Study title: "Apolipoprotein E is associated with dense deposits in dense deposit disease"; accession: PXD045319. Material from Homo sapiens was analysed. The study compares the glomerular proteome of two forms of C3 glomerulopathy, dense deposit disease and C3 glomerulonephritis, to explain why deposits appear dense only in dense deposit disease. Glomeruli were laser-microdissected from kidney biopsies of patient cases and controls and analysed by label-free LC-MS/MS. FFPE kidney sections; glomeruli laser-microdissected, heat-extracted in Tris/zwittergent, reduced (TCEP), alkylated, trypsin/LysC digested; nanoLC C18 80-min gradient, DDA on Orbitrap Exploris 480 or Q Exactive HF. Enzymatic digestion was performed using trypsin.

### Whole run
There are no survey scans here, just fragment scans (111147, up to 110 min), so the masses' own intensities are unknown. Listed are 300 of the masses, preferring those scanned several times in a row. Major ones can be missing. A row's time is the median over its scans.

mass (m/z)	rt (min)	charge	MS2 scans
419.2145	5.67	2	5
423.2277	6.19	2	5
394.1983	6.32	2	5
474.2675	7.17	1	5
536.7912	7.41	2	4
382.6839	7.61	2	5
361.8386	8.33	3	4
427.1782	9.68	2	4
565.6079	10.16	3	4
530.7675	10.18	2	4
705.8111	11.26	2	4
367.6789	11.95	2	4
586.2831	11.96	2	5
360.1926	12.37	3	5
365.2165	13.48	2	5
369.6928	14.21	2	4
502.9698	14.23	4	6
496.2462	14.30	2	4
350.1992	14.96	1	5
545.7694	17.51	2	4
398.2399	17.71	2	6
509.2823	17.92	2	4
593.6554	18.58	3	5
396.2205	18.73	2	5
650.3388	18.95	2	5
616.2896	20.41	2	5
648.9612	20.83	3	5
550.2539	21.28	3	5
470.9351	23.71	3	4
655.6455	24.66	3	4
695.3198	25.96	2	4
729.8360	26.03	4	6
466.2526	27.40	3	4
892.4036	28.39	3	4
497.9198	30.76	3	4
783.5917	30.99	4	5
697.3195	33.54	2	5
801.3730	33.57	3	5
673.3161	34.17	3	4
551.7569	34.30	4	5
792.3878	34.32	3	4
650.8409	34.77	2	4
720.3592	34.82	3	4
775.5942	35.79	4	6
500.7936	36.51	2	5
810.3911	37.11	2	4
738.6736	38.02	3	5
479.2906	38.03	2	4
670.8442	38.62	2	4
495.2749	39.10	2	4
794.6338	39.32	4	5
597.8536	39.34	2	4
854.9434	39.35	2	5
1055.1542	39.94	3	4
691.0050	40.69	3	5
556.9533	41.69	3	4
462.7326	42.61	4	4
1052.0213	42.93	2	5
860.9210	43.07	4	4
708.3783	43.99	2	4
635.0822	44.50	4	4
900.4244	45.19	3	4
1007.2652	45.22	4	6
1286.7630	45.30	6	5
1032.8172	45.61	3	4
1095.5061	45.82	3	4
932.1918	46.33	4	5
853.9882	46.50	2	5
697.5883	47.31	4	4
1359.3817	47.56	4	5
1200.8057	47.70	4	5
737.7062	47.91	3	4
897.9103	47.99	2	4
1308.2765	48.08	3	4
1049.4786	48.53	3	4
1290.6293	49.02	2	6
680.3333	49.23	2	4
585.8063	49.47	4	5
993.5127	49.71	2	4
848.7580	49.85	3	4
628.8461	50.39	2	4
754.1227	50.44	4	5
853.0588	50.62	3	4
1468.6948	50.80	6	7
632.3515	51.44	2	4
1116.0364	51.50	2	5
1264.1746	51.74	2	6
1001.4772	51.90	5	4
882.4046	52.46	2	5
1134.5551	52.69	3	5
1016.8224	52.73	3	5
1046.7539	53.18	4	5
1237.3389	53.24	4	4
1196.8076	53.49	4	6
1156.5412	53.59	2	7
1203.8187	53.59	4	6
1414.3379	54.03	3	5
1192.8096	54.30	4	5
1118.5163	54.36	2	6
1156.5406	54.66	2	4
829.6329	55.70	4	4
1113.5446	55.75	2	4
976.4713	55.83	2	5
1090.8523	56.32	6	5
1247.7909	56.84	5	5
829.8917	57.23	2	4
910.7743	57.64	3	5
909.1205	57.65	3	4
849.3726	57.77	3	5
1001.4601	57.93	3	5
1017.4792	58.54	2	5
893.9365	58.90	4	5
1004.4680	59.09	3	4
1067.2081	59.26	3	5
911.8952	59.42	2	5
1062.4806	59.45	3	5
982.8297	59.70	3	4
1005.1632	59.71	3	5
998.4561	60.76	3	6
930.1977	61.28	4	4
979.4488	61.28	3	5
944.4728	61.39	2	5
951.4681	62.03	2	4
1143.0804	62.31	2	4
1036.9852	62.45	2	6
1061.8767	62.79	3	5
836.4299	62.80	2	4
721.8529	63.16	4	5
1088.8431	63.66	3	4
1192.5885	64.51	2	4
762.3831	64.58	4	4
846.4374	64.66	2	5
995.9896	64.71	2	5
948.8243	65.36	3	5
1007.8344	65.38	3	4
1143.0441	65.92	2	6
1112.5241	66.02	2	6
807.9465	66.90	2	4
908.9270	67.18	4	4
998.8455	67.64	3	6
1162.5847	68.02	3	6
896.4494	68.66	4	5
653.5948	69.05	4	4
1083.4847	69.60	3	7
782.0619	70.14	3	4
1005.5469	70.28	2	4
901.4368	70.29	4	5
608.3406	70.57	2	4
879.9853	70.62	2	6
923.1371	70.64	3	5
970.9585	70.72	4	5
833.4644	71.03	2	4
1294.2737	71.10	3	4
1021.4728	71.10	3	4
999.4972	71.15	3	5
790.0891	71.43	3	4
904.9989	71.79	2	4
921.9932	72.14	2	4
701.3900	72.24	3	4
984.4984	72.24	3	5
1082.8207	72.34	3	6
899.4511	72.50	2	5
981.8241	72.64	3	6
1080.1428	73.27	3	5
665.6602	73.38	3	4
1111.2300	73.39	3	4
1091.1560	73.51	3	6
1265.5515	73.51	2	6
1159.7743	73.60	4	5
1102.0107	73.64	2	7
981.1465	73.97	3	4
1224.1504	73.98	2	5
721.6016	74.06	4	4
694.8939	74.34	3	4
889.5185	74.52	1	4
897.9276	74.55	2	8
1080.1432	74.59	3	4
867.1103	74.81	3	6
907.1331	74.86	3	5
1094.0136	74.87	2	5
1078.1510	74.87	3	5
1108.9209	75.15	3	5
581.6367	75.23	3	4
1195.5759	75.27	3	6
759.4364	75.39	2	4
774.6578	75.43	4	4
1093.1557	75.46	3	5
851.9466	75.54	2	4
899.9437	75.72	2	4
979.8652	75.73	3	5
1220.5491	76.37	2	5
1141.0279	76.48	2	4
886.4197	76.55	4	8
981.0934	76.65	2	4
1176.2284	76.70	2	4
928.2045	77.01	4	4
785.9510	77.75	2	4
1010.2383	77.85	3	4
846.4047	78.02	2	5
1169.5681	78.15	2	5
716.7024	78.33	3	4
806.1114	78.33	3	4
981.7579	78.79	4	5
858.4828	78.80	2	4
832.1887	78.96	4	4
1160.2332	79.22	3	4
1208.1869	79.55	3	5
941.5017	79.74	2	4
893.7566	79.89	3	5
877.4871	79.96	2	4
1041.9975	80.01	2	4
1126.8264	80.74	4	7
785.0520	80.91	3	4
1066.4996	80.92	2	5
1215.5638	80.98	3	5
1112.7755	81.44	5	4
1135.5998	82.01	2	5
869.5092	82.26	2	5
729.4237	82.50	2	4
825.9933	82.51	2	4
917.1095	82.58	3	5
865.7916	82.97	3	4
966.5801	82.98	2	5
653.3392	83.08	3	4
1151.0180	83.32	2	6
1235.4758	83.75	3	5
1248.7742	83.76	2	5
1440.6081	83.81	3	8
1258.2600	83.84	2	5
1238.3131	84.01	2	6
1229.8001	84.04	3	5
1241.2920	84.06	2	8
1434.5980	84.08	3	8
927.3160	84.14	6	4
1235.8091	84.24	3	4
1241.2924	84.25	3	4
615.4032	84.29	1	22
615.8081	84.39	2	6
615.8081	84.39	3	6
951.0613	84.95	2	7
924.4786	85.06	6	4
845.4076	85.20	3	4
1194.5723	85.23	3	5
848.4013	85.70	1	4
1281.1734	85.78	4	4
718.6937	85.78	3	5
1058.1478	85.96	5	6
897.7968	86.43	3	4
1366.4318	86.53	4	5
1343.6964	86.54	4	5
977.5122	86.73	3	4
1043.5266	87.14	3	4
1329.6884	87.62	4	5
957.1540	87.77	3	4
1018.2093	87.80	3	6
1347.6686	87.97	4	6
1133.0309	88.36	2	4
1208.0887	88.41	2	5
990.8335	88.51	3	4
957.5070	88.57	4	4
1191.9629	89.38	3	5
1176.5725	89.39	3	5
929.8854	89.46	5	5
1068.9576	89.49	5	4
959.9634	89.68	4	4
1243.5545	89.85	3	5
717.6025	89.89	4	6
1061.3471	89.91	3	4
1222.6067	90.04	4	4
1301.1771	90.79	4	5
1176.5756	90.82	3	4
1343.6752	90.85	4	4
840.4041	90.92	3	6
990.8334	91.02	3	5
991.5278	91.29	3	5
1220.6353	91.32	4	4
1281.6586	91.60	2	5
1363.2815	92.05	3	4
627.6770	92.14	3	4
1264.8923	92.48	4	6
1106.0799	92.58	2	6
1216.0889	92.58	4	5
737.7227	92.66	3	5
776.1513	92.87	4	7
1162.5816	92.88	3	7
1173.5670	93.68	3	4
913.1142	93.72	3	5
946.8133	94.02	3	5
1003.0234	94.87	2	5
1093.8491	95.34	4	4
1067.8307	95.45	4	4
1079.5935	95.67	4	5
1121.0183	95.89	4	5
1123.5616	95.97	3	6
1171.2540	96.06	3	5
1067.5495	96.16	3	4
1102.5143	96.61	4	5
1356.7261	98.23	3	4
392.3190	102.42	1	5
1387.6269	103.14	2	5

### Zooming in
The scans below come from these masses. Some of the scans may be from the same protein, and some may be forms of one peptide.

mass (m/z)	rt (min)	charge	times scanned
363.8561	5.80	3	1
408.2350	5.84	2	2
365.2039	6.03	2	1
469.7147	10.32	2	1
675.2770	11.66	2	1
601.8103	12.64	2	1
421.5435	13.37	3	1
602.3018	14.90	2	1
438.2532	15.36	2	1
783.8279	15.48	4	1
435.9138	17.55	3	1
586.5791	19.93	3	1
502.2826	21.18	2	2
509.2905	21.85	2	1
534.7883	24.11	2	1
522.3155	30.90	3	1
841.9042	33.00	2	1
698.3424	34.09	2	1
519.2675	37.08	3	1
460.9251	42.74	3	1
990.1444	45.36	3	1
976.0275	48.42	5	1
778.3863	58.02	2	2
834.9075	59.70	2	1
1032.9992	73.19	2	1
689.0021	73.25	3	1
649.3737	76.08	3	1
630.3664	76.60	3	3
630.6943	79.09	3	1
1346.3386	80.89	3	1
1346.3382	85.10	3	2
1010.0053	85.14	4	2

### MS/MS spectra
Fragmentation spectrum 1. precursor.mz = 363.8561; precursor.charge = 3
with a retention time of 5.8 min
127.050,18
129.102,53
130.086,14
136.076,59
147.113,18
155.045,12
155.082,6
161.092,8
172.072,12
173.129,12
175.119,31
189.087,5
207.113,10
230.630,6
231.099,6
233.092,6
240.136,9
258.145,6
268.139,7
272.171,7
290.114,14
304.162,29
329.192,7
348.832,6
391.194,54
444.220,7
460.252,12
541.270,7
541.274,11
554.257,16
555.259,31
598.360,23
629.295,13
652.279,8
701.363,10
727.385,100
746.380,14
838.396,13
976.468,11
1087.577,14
Labelled peaks: [(175.119, "y1"), (304.162, "y2"), (746.380, "y6"), (976.468, "y8")]
Assignment: ITEAEKNER
ID confidence: good, 90%

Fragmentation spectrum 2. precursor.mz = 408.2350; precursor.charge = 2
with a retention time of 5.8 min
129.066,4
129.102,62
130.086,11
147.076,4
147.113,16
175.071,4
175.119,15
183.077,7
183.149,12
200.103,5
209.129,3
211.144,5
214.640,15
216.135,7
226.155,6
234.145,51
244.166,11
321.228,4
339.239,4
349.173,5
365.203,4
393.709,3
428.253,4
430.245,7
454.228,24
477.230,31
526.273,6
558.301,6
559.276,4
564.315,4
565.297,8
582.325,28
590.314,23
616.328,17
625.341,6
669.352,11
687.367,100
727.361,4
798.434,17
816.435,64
Labelled peaks: [(147.113, "y1"), (234.145, "y2"), (349.173, "y3"), (477.230, "y5"), (590.314, "y6"), (687.367, "y7"), (226.155, "b2"), (339.239, "b3"), (582.325, "b6"), (669.352, "b7"), (129.102, "y1-H2O"), (130.086, "y1-NH3"), (216.135, "y2-H2O"), (209.129, "b2-NH3"), (321.228, "b3-H2O"), (564.315, "b6-H2O"), (565.297, "b6-NH3"), (129.066, "GA internal"), (183.149, "PI-CO internal"), (211.144, "PI internal"), (454.228, "PIGAD internal")]
Assignment: KPIGADSK
ID confidence: firm, 99%

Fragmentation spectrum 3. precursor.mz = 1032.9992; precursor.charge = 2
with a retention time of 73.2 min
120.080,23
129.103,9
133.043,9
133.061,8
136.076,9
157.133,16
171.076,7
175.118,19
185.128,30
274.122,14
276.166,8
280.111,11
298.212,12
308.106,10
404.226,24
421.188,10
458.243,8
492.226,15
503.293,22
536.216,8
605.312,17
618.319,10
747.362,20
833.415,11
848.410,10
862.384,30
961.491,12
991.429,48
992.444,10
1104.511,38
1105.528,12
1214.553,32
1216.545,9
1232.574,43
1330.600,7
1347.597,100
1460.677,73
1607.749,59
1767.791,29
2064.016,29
Labelled peaks: [(175.118, "y1"), (276.166, "y2"), (404.226, "y3"), (503.293, "y4"), (618.319, "y5"), (747.362, "y6"), (862.384, "y7"), (991.429, "y8"), (1104.511, "y9"), (1232.574, "y10"), (1347.597, "y11"), (1460.677, "y12"), (1607.749, "y13"), (1767.791, "y14"), (185.128, "b2"), (298.212, "b3"), (458.243, "b4"), (605.312, "b5"), (833.415, "b7"), (1214.553, "y10-H2O"), (157.133, "a2"), (274.122, "LC(+57.02) internal"), (280.111, "C(+57.02)F-CO internal"), (308.106, "C(+57.02)F internal"), (421.188, "LC(+57.02)F internal"), (536.216, "C(+57.02)FLD internal"), (120.080, "imm(F)"), (133.043, "imm(C(cam))")]
Assignment: ALLC(+57.02)FLDQLEDEDVQTR
ID confidence: firm, 99%

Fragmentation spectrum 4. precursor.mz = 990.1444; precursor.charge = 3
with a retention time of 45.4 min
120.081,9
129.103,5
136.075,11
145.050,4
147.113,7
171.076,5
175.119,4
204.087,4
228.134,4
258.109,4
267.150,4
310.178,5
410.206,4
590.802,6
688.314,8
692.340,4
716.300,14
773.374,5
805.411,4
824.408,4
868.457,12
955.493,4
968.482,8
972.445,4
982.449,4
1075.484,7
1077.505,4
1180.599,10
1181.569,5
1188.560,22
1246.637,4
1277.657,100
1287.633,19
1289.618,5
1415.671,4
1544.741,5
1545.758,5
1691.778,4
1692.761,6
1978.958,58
Labelled peaks: [(147.113, "y1"), (310.178, "y2"), (868.457, "y7"), (955.493, "y8"), (1180.599, "y10"), (590.802, "y10++"), (1277.657, "y11"), (716.300, "b7"), (1075.484, "b10"), (1188.560, "b11"), (1287.633, "b12"), (1544.741, "b14"), (1691.778, "b15"), (129.103, "y1-H2O"), (228.134, "VQ internal"), (258.109, "QE internal"), (410.206, "PPQS internal"), (136.075, "imm(Y)")]
Assignment: VSGDYGHPVYIVQEM(+15.99)PPQSPANIYYK
ID confidence: good, 90%

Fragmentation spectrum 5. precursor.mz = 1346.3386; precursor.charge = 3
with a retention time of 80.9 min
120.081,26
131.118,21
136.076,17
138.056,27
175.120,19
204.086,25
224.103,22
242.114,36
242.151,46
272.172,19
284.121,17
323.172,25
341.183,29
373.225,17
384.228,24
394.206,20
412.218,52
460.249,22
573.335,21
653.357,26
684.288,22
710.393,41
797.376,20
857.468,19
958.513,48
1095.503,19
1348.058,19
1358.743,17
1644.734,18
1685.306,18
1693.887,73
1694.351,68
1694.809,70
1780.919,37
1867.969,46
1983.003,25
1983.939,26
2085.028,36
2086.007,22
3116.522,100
Labelled peaks: [(175.120, "y1"), (272.172, "y2"), (373.225, "y3"), (460.249, "y4"), (573.335, "y5"), (710.393, "y6"), (857.468, "y7"), (958.513, "y8"), (1358.743, "y12"), (1780.919, "y16"), (1867.969, "y17"), (1983.003, "y18"), (3116.522, "y29"), (242.151, "b2"), (653.357, "b7"), (224.103, "PGS-H2O internal"), (242.114, "PGS internal"), (341.183, "PGSV internal"), (412.218, "PGSVA internal"), (120.081, "imm(F)"), (136.076, "imm(Y)")]
Assignment: LQPGSVAPGNGEEVISFATVTDSTSAYSSLLTFHLSTPR
ID confidence: good, 90%

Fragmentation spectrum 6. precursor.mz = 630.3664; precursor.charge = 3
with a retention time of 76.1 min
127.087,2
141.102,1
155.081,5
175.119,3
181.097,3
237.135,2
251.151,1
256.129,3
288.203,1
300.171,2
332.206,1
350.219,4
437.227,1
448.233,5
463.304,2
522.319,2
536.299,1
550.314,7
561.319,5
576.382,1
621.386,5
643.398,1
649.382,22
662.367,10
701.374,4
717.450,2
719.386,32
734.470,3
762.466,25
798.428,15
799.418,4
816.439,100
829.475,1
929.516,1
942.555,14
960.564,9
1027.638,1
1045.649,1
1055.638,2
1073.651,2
Labelled peaks: [(175.119, "y1"), (288.203, "y2"), (448.233, "y3"), (561.319, "y4"), (662.367, "y5"), (719.386, "y6"), (816.439, "y7"), (929.516, "y8"), (300.171, "b2"), (550.314, "b4"), (649.382, "b5"), (762.466, "b6"), (960.564, "b8"), (1073.651, "b9"), (701.374, "y6-H2O"), (798.428, "y7-H2O"), (799.418, "y7-NH3"), (942.555, "b8-H2O"), (1055.638, "b9-H2O"), (522.319, "a4"), (621.386, "a5"), (734.470, "a6"), (1045.649, "a9"), (127.087, "PG-CO internal"), (155.081, "PG internal"), (237.135, "HV internal"), (251.151, "LH internal"), (256.129, "PGT internal"), (350.219, "LHV internal"), (437.227, "WLH internal"), (463.304, "LHVL internal"), (536.299, "WLHV internal")]
Assignment: LWLHVLPTLPGTLC(+57.02)LR
ID confidence: firm, 99%

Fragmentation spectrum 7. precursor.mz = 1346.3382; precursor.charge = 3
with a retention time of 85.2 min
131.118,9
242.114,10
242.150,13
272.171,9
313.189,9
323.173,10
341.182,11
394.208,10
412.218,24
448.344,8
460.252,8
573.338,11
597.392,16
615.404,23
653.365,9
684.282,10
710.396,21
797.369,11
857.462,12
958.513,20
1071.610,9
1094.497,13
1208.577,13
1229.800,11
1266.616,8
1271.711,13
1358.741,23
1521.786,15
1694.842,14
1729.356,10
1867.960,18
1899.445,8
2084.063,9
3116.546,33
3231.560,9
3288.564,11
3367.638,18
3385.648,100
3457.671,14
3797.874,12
Same precursor as scan 5, but 4 min later. The peaks in common include scan 5's y4, y5, y6, y7, y8, y12, y17 and y29.
Labelled peaks: [(272.171, "y2"), (460.252, "y4"), (573.338, "y5"), (710.396, "y6"), (857.462, "y7"), (958.513, "y8"), (1071.610, "y9"), (1271.711, "y11"), (1358.741, "y12"), (1867.960, "y17"), (3116.546, "y29"), (242.150, "b2"), (653.365, "b7"), (3367.638, "y32-NH3"), (242.114, "PGS internal"), (341.182, "PGSV internal"), (412.218, "PGSVA internal")]
Assignment: LQPGSVAPGNGEEVISFATVTDSTSAYSSLLTFHLSTPR
ID confidence: good, 90%

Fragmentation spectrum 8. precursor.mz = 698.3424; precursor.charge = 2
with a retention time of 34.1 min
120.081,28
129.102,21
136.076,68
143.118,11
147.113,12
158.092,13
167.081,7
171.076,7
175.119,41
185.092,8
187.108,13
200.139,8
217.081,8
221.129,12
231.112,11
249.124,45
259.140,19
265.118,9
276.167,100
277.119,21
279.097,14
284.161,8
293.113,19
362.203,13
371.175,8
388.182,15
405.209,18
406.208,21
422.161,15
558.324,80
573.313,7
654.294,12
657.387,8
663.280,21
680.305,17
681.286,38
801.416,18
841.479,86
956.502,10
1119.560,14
Labelled peaks: [(147.113, "y1"), (362.203, "y3"), (558.324, "y5"), (657.387, "y6"), (841.479, "y8"), (956.502, "y9"), (1119.560, "y10"), (277.119, "b2"), (129.102, "y1-H2O"), (249.124, "a2"), (167.081, "PS-H2O internal"), (185.092, "PS internal"), (187.108, "SV internal"), (279.097, "YD internal"), (284.161, "PSV internal"), (120.081, "imm(F)"), (136.076, "imm(Y)")]
Assignment: EFYDPSVPVSQK
ID confidence: firm, 99%

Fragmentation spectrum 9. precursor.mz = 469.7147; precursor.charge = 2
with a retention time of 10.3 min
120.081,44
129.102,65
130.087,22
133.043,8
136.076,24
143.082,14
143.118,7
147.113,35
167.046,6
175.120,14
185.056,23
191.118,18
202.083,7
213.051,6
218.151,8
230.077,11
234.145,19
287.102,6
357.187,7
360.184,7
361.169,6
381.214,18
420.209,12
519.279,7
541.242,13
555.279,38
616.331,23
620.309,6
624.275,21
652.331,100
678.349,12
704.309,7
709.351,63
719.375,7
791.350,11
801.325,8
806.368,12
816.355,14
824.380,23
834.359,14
Labelled peaks: [(147.113, "y1"), (234.145, "y2"), (381.214, "y3"), (555.279, "y5"), (652.331, "y6"), (709.351, "y7"), (824.380, "y8"), (230.077, "b2"), (287.102, "b3"), (129.102, "y1-H2O"), (130.087, "y1-NH3"), (806.368, "y8-H2O"), (213.051, "b2-NH3"), (202.083, "a2"), (120.081, "imm(F)")]
Assignment: NN(+0.98)GPSSFSK
ID confidence: good, 95%

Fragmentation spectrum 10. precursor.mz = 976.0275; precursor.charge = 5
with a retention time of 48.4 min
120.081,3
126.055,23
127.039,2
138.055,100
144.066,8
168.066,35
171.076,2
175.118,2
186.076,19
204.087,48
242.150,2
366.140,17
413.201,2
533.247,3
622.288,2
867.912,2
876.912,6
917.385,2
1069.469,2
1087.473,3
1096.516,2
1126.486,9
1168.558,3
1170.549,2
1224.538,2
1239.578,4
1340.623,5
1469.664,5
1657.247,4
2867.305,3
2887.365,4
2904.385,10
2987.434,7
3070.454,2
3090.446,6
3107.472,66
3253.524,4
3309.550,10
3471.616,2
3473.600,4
Labelled peaks: [(175.118, "y1"), (533.247, "y4"), (1087.473, "y9"), (1224.538, "y10"), (242.150, "b2"), (1168.558, "b10"), (1069.469, "y9-H2O"), (138.055, "HexNAc fragment oxonium"), (144.066, "HexNAc fragment oxonium"), (168.066, "HexNAc-2H2O oxonium"), (186.076, "HexNAc-H2O oxonium"), (204.087, "HexNAc oxonium"), (366.140, "HexHexNAc oxonium"), (2904.385, "Y0"), (3107.472, "Y1"), (3253.524, "Y1+Fuc"), (120.081, "imm(F)")]
Assignment: IQGEEIVFHDLN(+1971.72)LTAHGISHC(+57.02)PTC(+57.02)R
ID confidence: good, 90%

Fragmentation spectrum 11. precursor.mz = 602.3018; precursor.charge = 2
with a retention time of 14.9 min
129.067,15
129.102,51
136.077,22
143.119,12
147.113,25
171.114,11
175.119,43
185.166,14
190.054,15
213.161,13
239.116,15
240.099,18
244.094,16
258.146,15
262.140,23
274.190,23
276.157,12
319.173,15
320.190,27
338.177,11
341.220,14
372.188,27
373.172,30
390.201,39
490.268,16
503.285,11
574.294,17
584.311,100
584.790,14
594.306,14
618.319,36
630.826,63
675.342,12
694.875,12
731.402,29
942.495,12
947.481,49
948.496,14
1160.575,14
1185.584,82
Labelled peaks: [(175.119, "y1"), (274.190, "y2"), (490.268, "y4"), (618.319, "y5"), (731.402, "y6"), (947.481, "y8"), (239.116, "b2-H2O"), (240.099, "b2-NH3")]
Assignment: QQSELQSQ(+0.98)VR
ID confidence: good, 95%

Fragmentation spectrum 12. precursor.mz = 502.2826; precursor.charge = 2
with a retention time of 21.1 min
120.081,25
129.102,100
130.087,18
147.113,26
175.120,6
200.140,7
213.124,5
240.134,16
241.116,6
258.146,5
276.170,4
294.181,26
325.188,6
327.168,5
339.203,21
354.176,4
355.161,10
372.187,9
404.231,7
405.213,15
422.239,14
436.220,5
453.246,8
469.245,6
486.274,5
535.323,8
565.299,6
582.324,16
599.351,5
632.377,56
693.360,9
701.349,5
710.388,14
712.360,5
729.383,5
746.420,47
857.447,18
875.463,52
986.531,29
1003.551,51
Labelled peaks: [(147.113, "y1"), (294.181, "y2"), (422.239, "y3"), (535.323, "y4"), (632.377, "y5"), (746.420, "y6"), (875.463, "y7"), (258.146, "b2"), (372.187, "b3"), (469.245, "b4"), (582.324, "b5"), (710.388, "b6"), (857.447, "b7"), (129.102, "y1-H2O"), (130.087, "y1-NH3"), (276.170, "y2-H2O"), (404.231, "y3-H2O"), (405.213, "y3-NH3"), (240.134, "b2-H2O"), (241.116, "b2-NH3"), (354.176, "b3-H2O"), (355.161, "b3-NH3"), (565.299, "b5-NH3"), (693.360, "b6-NH3"), (1003.551, "parent"), (325.188, "NPL internal"), (339.203, "PLQ internal"), (453.246, "NPLQ internal"), (486.274, "PLQF internal"), (120.081, "imm(F)")]
Assignment: KENPLQFK
ID confidence: firm, 99%

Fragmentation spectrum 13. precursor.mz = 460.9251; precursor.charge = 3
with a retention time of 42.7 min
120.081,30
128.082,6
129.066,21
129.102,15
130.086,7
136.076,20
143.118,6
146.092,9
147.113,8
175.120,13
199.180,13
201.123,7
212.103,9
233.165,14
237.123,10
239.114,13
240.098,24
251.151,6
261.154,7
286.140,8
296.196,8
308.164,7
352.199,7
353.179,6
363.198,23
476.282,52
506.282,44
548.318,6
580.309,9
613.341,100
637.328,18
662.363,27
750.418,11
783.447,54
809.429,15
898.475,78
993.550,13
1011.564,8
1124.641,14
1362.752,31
Labelled peaks: [(175.120, "y1"), (363.198, "y3"), (476.282, "y4"), (613.341, "y5"), (783.447, "y7"), (898.475, "y8"), (1011.564, "y9"), (506.282, "y9++"), (1124.641, "y10"), (993.550, "y9-H2O"), (239.114, "b2-H2O"), (240.098, "b2-NH3"), (352.199, "b3-H2O"), (353.179, "b3-NH3"), (580.309, "b5-H2O"), (637.328, "b6-H2O"), (750.418, "b7-H2O"), (251.151, "LH internal"), (286.140, "LDG internal")]
Assignment: QQILDGLHLTSR
ID confidence: firm, 99%

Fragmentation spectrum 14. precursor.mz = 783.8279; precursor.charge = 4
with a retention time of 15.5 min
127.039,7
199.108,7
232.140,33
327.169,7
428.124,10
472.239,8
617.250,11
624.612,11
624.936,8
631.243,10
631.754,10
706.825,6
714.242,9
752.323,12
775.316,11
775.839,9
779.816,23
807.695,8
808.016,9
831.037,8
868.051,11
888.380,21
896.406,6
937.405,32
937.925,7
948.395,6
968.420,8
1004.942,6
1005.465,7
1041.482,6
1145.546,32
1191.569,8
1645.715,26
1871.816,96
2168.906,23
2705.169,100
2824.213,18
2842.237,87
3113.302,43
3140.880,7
Labelled peaks: [(232.140, "y2"), (1145.546, "y10"), (1645.715, "y15"), (1871.816, "y17"), (624.612, "y17+++"), (1004.942, "y18++"), (2168.906, "y19"), (948.395, "y25+++"), (714.242, "b6"), (631.243, "b10++"), (779.816, "b13++")]
Assignment: C(+57.02)EHSQ(+0.98)ALHC(+57.02)HPEAC(+57.02)GPDATC(+57.02)VNRPDGR
ID confidence: speculative, 35%

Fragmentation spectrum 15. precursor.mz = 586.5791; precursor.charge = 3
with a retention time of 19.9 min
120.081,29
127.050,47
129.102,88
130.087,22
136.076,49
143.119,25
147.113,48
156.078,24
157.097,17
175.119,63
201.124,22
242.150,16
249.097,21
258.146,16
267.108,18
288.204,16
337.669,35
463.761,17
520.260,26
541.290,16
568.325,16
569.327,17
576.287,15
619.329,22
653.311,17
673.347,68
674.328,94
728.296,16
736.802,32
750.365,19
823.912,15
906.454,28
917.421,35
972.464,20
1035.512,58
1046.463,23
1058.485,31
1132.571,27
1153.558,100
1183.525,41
Labelled peaks: [(175.119, "y1"), (288.204, "y2"), (674.328, "y5"), (337.669, "y5++"), (917.421, "y7"), (1046.463, "y8"), (1183.525, "y9"), (736.802, "y11++"), (728.296, "y11-NH3++"), (258.146, "a3")]
Assignment: GDLC(+57.02)EHEENPC(+57.02)Q(+0.98)LR
ID confidence: tentative, 50%
Also possible: GDLC(+57.02)EHEEN(+0.98)PC(+57.02)QLR [tentative, 40%]

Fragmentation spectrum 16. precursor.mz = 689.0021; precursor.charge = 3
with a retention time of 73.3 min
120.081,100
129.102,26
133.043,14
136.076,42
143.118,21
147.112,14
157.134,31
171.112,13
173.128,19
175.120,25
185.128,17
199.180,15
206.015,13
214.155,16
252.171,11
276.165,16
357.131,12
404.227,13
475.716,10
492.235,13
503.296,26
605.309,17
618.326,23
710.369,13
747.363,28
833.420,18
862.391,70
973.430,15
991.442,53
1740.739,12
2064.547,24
The same neutral mass as scan 3, in a different charge state and at about the same time. Recurring here: scan 3's y1, y2, y3, y4, y5, y6, y7 and y8.
Labelled peaks: [(175.120, "y1"), (276.165, "y2"), (404.227, "y3"), (503.296, "y4"), (618.326, "y5"), (747.363, "y6"), (862.391, "y7"), (991.442, "y8"), (185.128, "b2"), (605.309, "b5"), (833.420, "b7"), (973.430, "y8-H2O"), (157.134, "a2"), (120.081, "imm(F)"), (133.043, "imm(C(cam))")]
Assignment: ALLC(+57.02)FLDQLEDEDVQTR
ID confidence: firm, 99%

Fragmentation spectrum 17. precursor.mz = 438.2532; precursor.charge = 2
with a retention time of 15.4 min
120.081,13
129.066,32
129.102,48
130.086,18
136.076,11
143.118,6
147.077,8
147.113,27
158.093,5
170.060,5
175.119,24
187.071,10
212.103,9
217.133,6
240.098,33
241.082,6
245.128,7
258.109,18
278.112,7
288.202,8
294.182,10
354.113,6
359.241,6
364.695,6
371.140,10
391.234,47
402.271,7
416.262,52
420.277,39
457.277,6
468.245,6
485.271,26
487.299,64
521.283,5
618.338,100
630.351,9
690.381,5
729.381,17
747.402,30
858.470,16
Labelled peaks: [(147.113, "y1"), (294.182, "y2"), (391.234, "y3"), (690.381, "y6"), (747.402, "y7"), (485.271, "b5"), (129.102, "y1-H2O"), (130.086, "y1-NH3"), (468.245, "b5-NH3"), (457.277, "a5"), (240.098, "GEA-H2O internal"), (258.109, "GEA internal"), (120.081, "imm(F)")]
Assignment: KGEAVPFK
ID confidence: firm, 99%

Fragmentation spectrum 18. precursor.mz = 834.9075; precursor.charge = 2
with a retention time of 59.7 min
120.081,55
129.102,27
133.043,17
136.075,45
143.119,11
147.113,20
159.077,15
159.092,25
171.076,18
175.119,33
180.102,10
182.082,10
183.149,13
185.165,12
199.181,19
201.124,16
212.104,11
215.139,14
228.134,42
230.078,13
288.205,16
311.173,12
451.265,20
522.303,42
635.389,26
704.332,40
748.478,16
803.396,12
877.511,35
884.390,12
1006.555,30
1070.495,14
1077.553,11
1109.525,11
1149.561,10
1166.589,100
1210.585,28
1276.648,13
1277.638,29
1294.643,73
Labelled peaks: [(175.119, "y1"), (288.205, "y2"), (451.265, "y3"), (522.303, "y4"), (635.389, "y5"), (748.478, "y6"), (877.511, "y7"), (1006.555, "y8"), (1166.589, "y9"), (1294.643, "y10"), (228.134, "b3"), (1149.561, "y9-NH3"), (1276.648, "y10-H2O"), (311.173, "b4-CH4SO"), (133.043, "imm(C(cam))"), (136.075, "imm(Y)")]
Assignment: GGLM(+15.99)QC(+57.02)EELIAYLR
ID confidence: firm, 99%

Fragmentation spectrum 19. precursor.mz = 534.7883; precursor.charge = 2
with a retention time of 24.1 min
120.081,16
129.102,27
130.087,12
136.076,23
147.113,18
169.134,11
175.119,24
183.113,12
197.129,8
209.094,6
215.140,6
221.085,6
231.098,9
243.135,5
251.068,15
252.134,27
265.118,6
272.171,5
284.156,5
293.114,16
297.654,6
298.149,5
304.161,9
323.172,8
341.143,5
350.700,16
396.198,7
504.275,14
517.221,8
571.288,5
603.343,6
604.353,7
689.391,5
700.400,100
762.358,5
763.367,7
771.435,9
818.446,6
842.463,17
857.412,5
Labelled peaks: [(175.119, "y1"), (304.161, "y2"), (504.275, "y4"), (603.343, "y5"), (700.400, "y6"), (350.700, "y6++"), (771.435, "y7"), (842.463, "y8"), (209.094, "b2-H2O")]
Assignment: EPAAPVSIQ(+0.98)R
ID confidence: firm, 99%

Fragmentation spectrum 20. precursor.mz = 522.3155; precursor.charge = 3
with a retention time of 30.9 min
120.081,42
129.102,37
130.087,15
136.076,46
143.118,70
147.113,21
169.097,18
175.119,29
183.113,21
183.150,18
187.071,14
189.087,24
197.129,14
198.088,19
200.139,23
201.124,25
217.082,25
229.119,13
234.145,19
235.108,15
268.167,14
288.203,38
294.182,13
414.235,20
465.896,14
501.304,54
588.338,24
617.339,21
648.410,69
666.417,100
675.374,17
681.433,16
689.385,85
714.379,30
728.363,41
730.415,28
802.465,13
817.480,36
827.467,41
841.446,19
Labelled peaks: [(147.113, "y1"), (234.145, "y2"), (501.304, "y5"), (588.338, "y6"), (689.385, "y7"), (802.465, "y8"), (229.119, "b2"), (666.417, "b6"), (129.102, "y1-H2O"), (130.087, "y1-NH3"), (648.410, "b6-H2O"), (201.124, "a2"), (268.167, "PAV internal"), (294.182, "PVP internal")]
Assignment: EVVK(+14.02)PVPITSPAVSK
ID confidence: good, 85%

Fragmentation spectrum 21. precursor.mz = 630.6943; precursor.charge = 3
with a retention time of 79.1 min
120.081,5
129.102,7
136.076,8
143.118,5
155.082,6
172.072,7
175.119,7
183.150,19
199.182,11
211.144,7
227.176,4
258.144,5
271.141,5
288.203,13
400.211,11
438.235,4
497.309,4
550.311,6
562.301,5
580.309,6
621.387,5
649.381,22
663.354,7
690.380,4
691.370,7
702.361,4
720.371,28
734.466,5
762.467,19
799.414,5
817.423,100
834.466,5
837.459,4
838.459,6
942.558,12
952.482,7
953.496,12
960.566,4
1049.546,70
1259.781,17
Labelled peaks: none
Assignment: none found

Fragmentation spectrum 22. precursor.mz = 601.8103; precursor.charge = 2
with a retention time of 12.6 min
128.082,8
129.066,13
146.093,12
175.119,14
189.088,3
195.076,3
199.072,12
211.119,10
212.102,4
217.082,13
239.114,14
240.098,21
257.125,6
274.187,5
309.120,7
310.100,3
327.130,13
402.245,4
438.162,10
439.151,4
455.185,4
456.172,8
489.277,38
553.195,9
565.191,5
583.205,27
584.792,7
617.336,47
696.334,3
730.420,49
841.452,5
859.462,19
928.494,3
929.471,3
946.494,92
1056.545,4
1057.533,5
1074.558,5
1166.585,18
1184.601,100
Compared with scan 11, the neutral mass is about 0.98 Da lighter. Recurring here: that scan's y1 and y2. Shifted by that mass: that scan's y4 to 489.277, y5 to 617.336, y6 to 730.420, y8 to 946.494.
Labelled peaks: [(175.119, "y1"), (274.187, "y2"), (402.245, "y3"), (489.277, "y4"), (617.336, "y5"), (730.420, "y6"), (859.462, "y7"), (946.494, "y8"), (1074.558, "y9"), (257.125, "b2"), (841.452, "y7-H2O"), (929.471, "y8-NH3"), (1056.545, "y9-H2O"), (1057.533, "y9-NH3"), (239.114, "b2-H2O"), (240.098, "b2-NH3"), (327.130, "b3-NH3"), (455.185, "b4-H2O"), (456.172, "b4-NH3"), (696.334, "b6-H2O"), (189.088, "SE-CO internal"), (199.072, "SE-H2O internal"), (217.082, "SE internal")]
Assignment: QQSELQSQVR
ID confidence: firm, 99%

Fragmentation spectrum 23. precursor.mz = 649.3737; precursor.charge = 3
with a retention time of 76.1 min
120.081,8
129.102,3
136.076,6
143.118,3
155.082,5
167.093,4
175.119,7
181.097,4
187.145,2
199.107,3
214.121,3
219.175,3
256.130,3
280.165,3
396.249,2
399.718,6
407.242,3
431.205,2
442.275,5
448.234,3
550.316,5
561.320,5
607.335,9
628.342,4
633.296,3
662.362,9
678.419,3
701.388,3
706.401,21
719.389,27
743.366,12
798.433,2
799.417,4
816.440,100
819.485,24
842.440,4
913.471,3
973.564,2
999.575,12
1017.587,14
Relative to scan 6, the neutral mass is about 57.02 Da heavier. The peaks in common include scan 6's y1, y3, y4, y5, y6 and y7. Shifted by that mass: that scan's b4 to 607.335, b5 to 706.401, b6 to 819.485, b8 to 1017.587.
Labelled peaks: [(175.119, "y1"), (448.234, "y3"), (561.320, "y4"), (662.362, "y5"), (719.389, "y6"), (816.440, "y7"), (607.335, "b4"), (706.401, "b5"), (819.485, "b6"), (1017.587, "b8"), (431.205, "y3-NH3"), (798.433, "y7-H2O"), (799.417, "y7-NH3"), (399.718, "y7-H2O++"), (999.575, "b8-H2O"), (143.118, "a1"), (442.275, "a3"), (155.082, "PG internal"), (181.097, "PT-H2O internal"), (199.107, "PT internal"), (256.130, "PGT internal")]
Assignment: (+57.02)-LWLHVLPTLPGTLC(+57.02)LR
ID confidence: tentative, 60%
Also possible: LWLH(+57.02)VLPTLPGTLC(+57.02)LR [speculative, 15%]

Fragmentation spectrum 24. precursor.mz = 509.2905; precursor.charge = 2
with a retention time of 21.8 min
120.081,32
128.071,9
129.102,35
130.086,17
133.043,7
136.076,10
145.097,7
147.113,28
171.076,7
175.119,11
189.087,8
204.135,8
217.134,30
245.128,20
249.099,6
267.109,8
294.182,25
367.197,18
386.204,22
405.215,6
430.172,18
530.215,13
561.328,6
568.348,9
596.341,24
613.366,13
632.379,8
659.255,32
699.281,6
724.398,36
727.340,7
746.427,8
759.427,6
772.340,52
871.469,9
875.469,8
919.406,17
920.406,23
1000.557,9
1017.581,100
Relative to scan 12, this peptide measures about 14.02 Da heavier. Recurring here: scan 12's y1, y2, y5, y6 and y7. Shifted by that mass: that scan's b3 to 386.204, b5 to 596.341, b6 to 724.398, b7 to 871.469.
Labelled peaks: [(147.113, "y1"), (294.182, "y2"), (632.379, "y5"), (746.427, "y6"), (875.469, "y7"), (386.204, "b3"), (596.341, "b5"), (724.398, "b6"), (871.469, "b7"), (129.102, "y1-H2O"), (130.086, "y1-NH3"), (405.215, "y3-NH3"), (568.348, "a5"), (1017.581, "parent"), (120.081, "imm(F)")]
Assignment: K(+14.02)ENPLQFK
ID confidence: fair, 80%
Also possible: KE(+14.02)NPLQFK [speculative, 10%]

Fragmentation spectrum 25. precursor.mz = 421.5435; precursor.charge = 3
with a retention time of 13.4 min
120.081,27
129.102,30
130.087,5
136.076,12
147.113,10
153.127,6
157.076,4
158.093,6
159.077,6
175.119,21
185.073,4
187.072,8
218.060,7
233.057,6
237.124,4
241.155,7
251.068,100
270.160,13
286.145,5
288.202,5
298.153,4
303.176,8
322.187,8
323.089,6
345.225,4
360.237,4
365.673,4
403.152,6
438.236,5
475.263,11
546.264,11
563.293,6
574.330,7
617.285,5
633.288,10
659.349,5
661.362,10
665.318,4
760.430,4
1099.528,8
Labelled peaks: [(175.119, "y1"), (360.237, "y3"), (475.263, "y4"), (574.330, "y5"), (661.362, "y6"), (760.430, "y7"), (218.060, "b2"), (158.093, "y1-NH3")]
Assignment: GC(+57.02)VGEVSVN(+0.98)GKR
ID confidence: firm, 98%

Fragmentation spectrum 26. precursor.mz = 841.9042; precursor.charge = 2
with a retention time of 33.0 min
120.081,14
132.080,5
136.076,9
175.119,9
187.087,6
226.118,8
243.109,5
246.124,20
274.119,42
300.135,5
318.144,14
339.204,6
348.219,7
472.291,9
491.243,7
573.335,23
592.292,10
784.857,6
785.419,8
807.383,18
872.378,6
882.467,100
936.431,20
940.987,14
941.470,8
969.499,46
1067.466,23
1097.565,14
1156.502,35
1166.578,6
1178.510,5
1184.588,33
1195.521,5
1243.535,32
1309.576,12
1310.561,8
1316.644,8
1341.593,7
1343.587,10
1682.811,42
Labelled peaks: [(175.119, "y1"), (472.291, "y4"), (573.335, "y5"), (785.419, "y7"), (882.467, "y8"), (969.499, "y9"), (1097.565, "y10"), (1184.588, "y11"), (1166.578, "y11-H2O"), (318.144, "b3-H2O"), (1682.811, "parent"), (120.081, "imm(F)"), (136.076, "imm(Y)")]
Assignment: FSTYSQSPPDTPSLR
ID confidence: firm, 99%

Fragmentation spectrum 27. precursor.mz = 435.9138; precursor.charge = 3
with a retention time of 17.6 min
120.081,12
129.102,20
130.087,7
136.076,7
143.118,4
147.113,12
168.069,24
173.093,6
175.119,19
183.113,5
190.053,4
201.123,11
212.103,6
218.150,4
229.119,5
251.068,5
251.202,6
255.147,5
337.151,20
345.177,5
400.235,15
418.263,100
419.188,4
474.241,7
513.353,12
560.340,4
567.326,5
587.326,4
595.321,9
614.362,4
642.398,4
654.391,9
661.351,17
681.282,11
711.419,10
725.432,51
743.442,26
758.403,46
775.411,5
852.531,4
Labelled peaks: none
Assignment: no peptide assigned

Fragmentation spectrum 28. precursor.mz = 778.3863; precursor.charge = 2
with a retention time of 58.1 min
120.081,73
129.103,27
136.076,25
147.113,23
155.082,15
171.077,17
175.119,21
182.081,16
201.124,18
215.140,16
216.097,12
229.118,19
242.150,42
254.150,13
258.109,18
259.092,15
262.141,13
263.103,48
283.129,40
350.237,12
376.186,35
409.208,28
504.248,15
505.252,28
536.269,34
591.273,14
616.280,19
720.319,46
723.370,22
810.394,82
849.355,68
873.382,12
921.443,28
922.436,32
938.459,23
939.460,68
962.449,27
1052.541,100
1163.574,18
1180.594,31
Labelled peaks: [(147.113, "y1"), (262.141, "y2"), (409.208, "y3"), (723.370, "y6"), (810.394, "y7"), (939.460, "y8"), (1052.541, "y9"), (1180.594, "y10"), (263.103, "b2"), (376.186, "b3"), (504.248, "b4"), (129.103, "y1-H2O"), (921.443, "y8-H2O"), (1163.574, "y10-NH3"), (201.124, "DL-CO internal"), (229.118, "DL internal"), (242.150, "LQ internal"), (120.081, "imm(F)")]
Assignment: FDLQIQ(+0.98)SSNLFDK
ID confidence: good, 95%

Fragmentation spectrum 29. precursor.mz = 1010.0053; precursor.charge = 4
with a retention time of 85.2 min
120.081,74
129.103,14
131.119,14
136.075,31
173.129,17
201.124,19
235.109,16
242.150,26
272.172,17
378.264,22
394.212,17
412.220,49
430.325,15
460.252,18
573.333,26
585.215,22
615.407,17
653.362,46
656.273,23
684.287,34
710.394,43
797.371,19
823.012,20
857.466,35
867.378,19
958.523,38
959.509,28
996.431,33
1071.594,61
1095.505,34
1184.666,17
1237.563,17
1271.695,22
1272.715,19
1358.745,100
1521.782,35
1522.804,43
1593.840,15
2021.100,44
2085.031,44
Same neutral mass as scan 7, at another charge and at about the same time. Recurring here: scan 7's y4, y5, y6, y7, y8, y9, y11 and y12.
Labelled peaks: [(272.172, "y2"), (460.252, "y4"), (573.333, "y5"), (710.394, "y6"), (857.466, "y7"), (958.523, "y8"), (1071.594, "y9"), (1184.666, "y10"), (1271.695, "y11"), (1358.745, "y12"), (242.150, "b2"), (653.362, "b7"), (173.129, "IS-CO internal"), (201.124, "IS internal"), (235.109, "SF internal"), (412.220, "PGSVA internal"), (120.081, "imm(F)"), (136.075, "imm(Y)")]
Assignment: LQPGSVAPGNGEEVISFATVTDSTSAYSSLLTFHLSTPR
ID confidence: good, 90%

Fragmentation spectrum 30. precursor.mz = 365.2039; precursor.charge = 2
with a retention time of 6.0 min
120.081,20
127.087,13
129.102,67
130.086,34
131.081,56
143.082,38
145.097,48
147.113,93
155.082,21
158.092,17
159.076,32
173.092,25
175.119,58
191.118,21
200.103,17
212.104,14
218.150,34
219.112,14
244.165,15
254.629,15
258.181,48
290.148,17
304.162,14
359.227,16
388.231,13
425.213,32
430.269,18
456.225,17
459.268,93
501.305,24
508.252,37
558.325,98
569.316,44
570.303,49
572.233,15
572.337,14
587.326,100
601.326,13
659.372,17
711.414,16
Labelled peaks: [(175.119, "y1"), (388.231, "y3"), (459.268, "y4"), (587.326, "y5"), (143.082, "b2"), (456.225, "b5"), (158.092, "y1-NH3"), (570.303, "y5-NH3")]
Assignment: AAQANVR
ID confidence: firm, 99%

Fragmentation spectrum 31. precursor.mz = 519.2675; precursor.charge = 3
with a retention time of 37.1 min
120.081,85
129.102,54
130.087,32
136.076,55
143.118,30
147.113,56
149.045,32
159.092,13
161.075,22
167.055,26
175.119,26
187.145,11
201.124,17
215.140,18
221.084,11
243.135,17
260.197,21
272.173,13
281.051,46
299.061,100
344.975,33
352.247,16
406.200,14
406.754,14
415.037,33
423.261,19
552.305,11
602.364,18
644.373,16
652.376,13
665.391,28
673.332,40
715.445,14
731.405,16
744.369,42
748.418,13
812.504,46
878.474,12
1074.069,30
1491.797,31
Labelled peaks: [(147.113, "y1"), (260.197, "y2"), (423.261, "y3"), (552.305, "y4"), (665.391, "y5"), (673.332, "b6"), (744.369, "b7"), (129.102, "y1-H2O"), (130.087, "y1-NH3"), (161.075, "a2"), (406.200, "LEY internal"), (136.076, "imm(Y)")]
Assignment: GMLK(+14.02)DNAM(+15.99)LEYLK
ID confidence: fair, 70%
Also possible: GMLKD(+14.02)NAM(+15.99)LEYLK [speculative, 15%]

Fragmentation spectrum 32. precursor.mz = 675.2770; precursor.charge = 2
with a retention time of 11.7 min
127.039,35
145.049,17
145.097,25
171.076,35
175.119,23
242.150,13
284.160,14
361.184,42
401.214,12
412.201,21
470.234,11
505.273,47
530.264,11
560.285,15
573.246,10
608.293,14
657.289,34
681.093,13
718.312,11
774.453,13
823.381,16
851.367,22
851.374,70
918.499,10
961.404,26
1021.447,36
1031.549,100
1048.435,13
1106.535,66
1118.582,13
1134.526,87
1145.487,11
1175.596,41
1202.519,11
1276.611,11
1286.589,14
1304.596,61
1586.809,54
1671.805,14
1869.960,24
Labelled peaks: [(175.119, "y1"), (401.214, "y3"), (718.312, "y6"), (961.404, "y9"), (1048.435, "y10"), (1145.487, "y11"), (573.246, "y11++"), (1202.519, "y12")]
Assignment: M(+15.99)GPSGGEGMEPER
ID confidence: good, 90%

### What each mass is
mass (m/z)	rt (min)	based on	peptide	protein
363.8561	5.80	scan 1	ITEAEKNER	EZR
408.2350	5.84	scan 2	KPIGADSK	FHL1
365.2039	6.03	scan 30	AAQANVR	PDLIM5
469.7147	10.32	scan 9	NN(+0.98)GPSSFSK	ITGAV
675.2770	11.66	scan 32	M(+15.99)GPSGGEGMEPER	LASP1
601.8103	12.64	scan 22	QQSELQSQVR	LASP1
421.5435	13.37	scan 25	GC(+57.02)VGEVSVN(+0.98)GKR	HSPG2
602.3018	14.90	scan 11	QQSELQSQ(+0.98)VR	LASP1
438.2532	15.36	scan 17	KGEAVPFK	ATP2B4
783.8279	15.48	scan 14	C(+57.02)EHSQ(+0.98)ALHC(+57.02)HPEAC(+57.02)GPDATC(+57.02)VNRPDGR (only a guess)	HSPG2, if the peptide is right
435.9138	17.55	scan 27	no label	-
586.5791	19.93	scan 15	GDLC(+57.02)EHEENPC(+57.02)Q(+0.98)LR (site uncertain)	HSPG2
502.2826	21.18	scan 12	KENPLQFK	EZR (or a close relative)
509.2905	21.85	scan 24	K(+14.02)ENPLQFK (site uncertain)	EZR (or a close relative)
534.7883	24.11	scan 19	EPAAPVSIQ(+0.98)R	LASP1
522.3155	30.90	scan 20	EVVK(+14.02)PVPITSPAVSK	PDLIM5
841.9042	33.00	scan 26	FSTYSQSPPDTPSLR	RIPOR1
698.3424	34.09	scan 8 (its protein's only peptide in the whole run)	EFYDPSVPVSQK	CLDN5 (rests on one peptide)
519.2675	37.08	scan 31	GMLK(+14.02)DNAM(+15.99)LEYLK (site uncertain)	EZR
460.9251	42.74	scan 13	QQILDGLHLTSR	INHBE
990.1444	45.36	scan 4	VSGDYGHPVYIVQEM(+15.99)PPQSPANIYYK	EFNB1 (or a close relative)
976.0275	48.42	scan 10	IQGEEIVFHDLN(+1971.72)LTAHGISHC(+57.02)PTC(+57.02)R	HSPG2
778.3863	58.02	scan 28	FDLQIQ(+0.98)SSNLFDK	ITGAV
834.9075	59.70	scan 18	GGLM(+15.99)QC(+57.02)EELIAYLR	ITGAV
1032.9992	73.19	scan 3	ALLC(+57.02)FLDQLEDEDVQTR	RIPOR1
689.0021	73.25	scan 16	ALLC(+57.02)FLDQLEDEDVQTR	RIPOR1
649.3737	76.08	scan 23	(+57.02)-LWLHVLPTLPGTLC(+57.02)LR (uncertain)	INHBE, if the peptide is right
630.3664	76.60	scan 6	LWLHVLPTLPGTLC(+57.02)LR	INHBE
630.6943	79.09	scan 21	no label	-
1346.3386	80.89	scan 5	LQPGSVAPGNGEEVISFATVTDSTSAYSSLLTFHLSTPR	INHBE
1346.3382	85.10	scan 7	LQPGSVAPGNGEEVISFATVTDSTSAYSSLLTFHLSTPR	INHBE
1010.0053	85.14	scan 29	LQPGSVAPGNGEEVISFATVTDSTSAYSSLLTFHLSTPR	INHBE

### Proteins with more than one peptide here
- Scans 1, 12, 24 and 31: 3 peptides of Ezrin (EZR, P15311). These scans cover residues 72-79, 181-193 and 518-526 of its 586 residues. 1 of the peptides could also come from a close relative.
- Scans 3, 16 and 26: 2 peptides of Rho family-interacting cell polarization regulator 1 (RIPOR1, Q6ZS17). These scans cover residues 345-359 and 1134-1150 of its 1223 residues.
- Scans 5, 6, 7, 13 and 29: 3 peptides of Inhibin beta E chain (INHBE, P58166). These scans cover residues 49-60, 79-117 and 126-141 of its 350 residues. Scan 23 may belong here too.
- Scans 9, 18 and 28: 3 peptides of Integrin alpha-V (ITGAV, P06756). These scans cover residues 560-573, 743-755 and 814-822 of its 1048 residues.
- Scans 10, 15 and 25: 3 peptides of Basement membrane-specific heparan sulfate proteoglycan core protein (HSPG2, P98160). These scans cover residues 3825-3849, 4075-4086 and 4137-4150 of its 4391 residues. Scan 14 may belong here too.
- Scans 11, 19, 22 and 32: 3 peptides of LIM and SH3 domain protein 1 (LASP1, Q14847). These scans cover residues 76-85, 131-143 and 188-197 of its 261 residues.
- Scans 20 and 30: 2 peptides of PDZ and LIM domain protein 5 (PDLIM5, Q96HC4). These scans cover residues 39-45 and 102-116 of its 596 residues.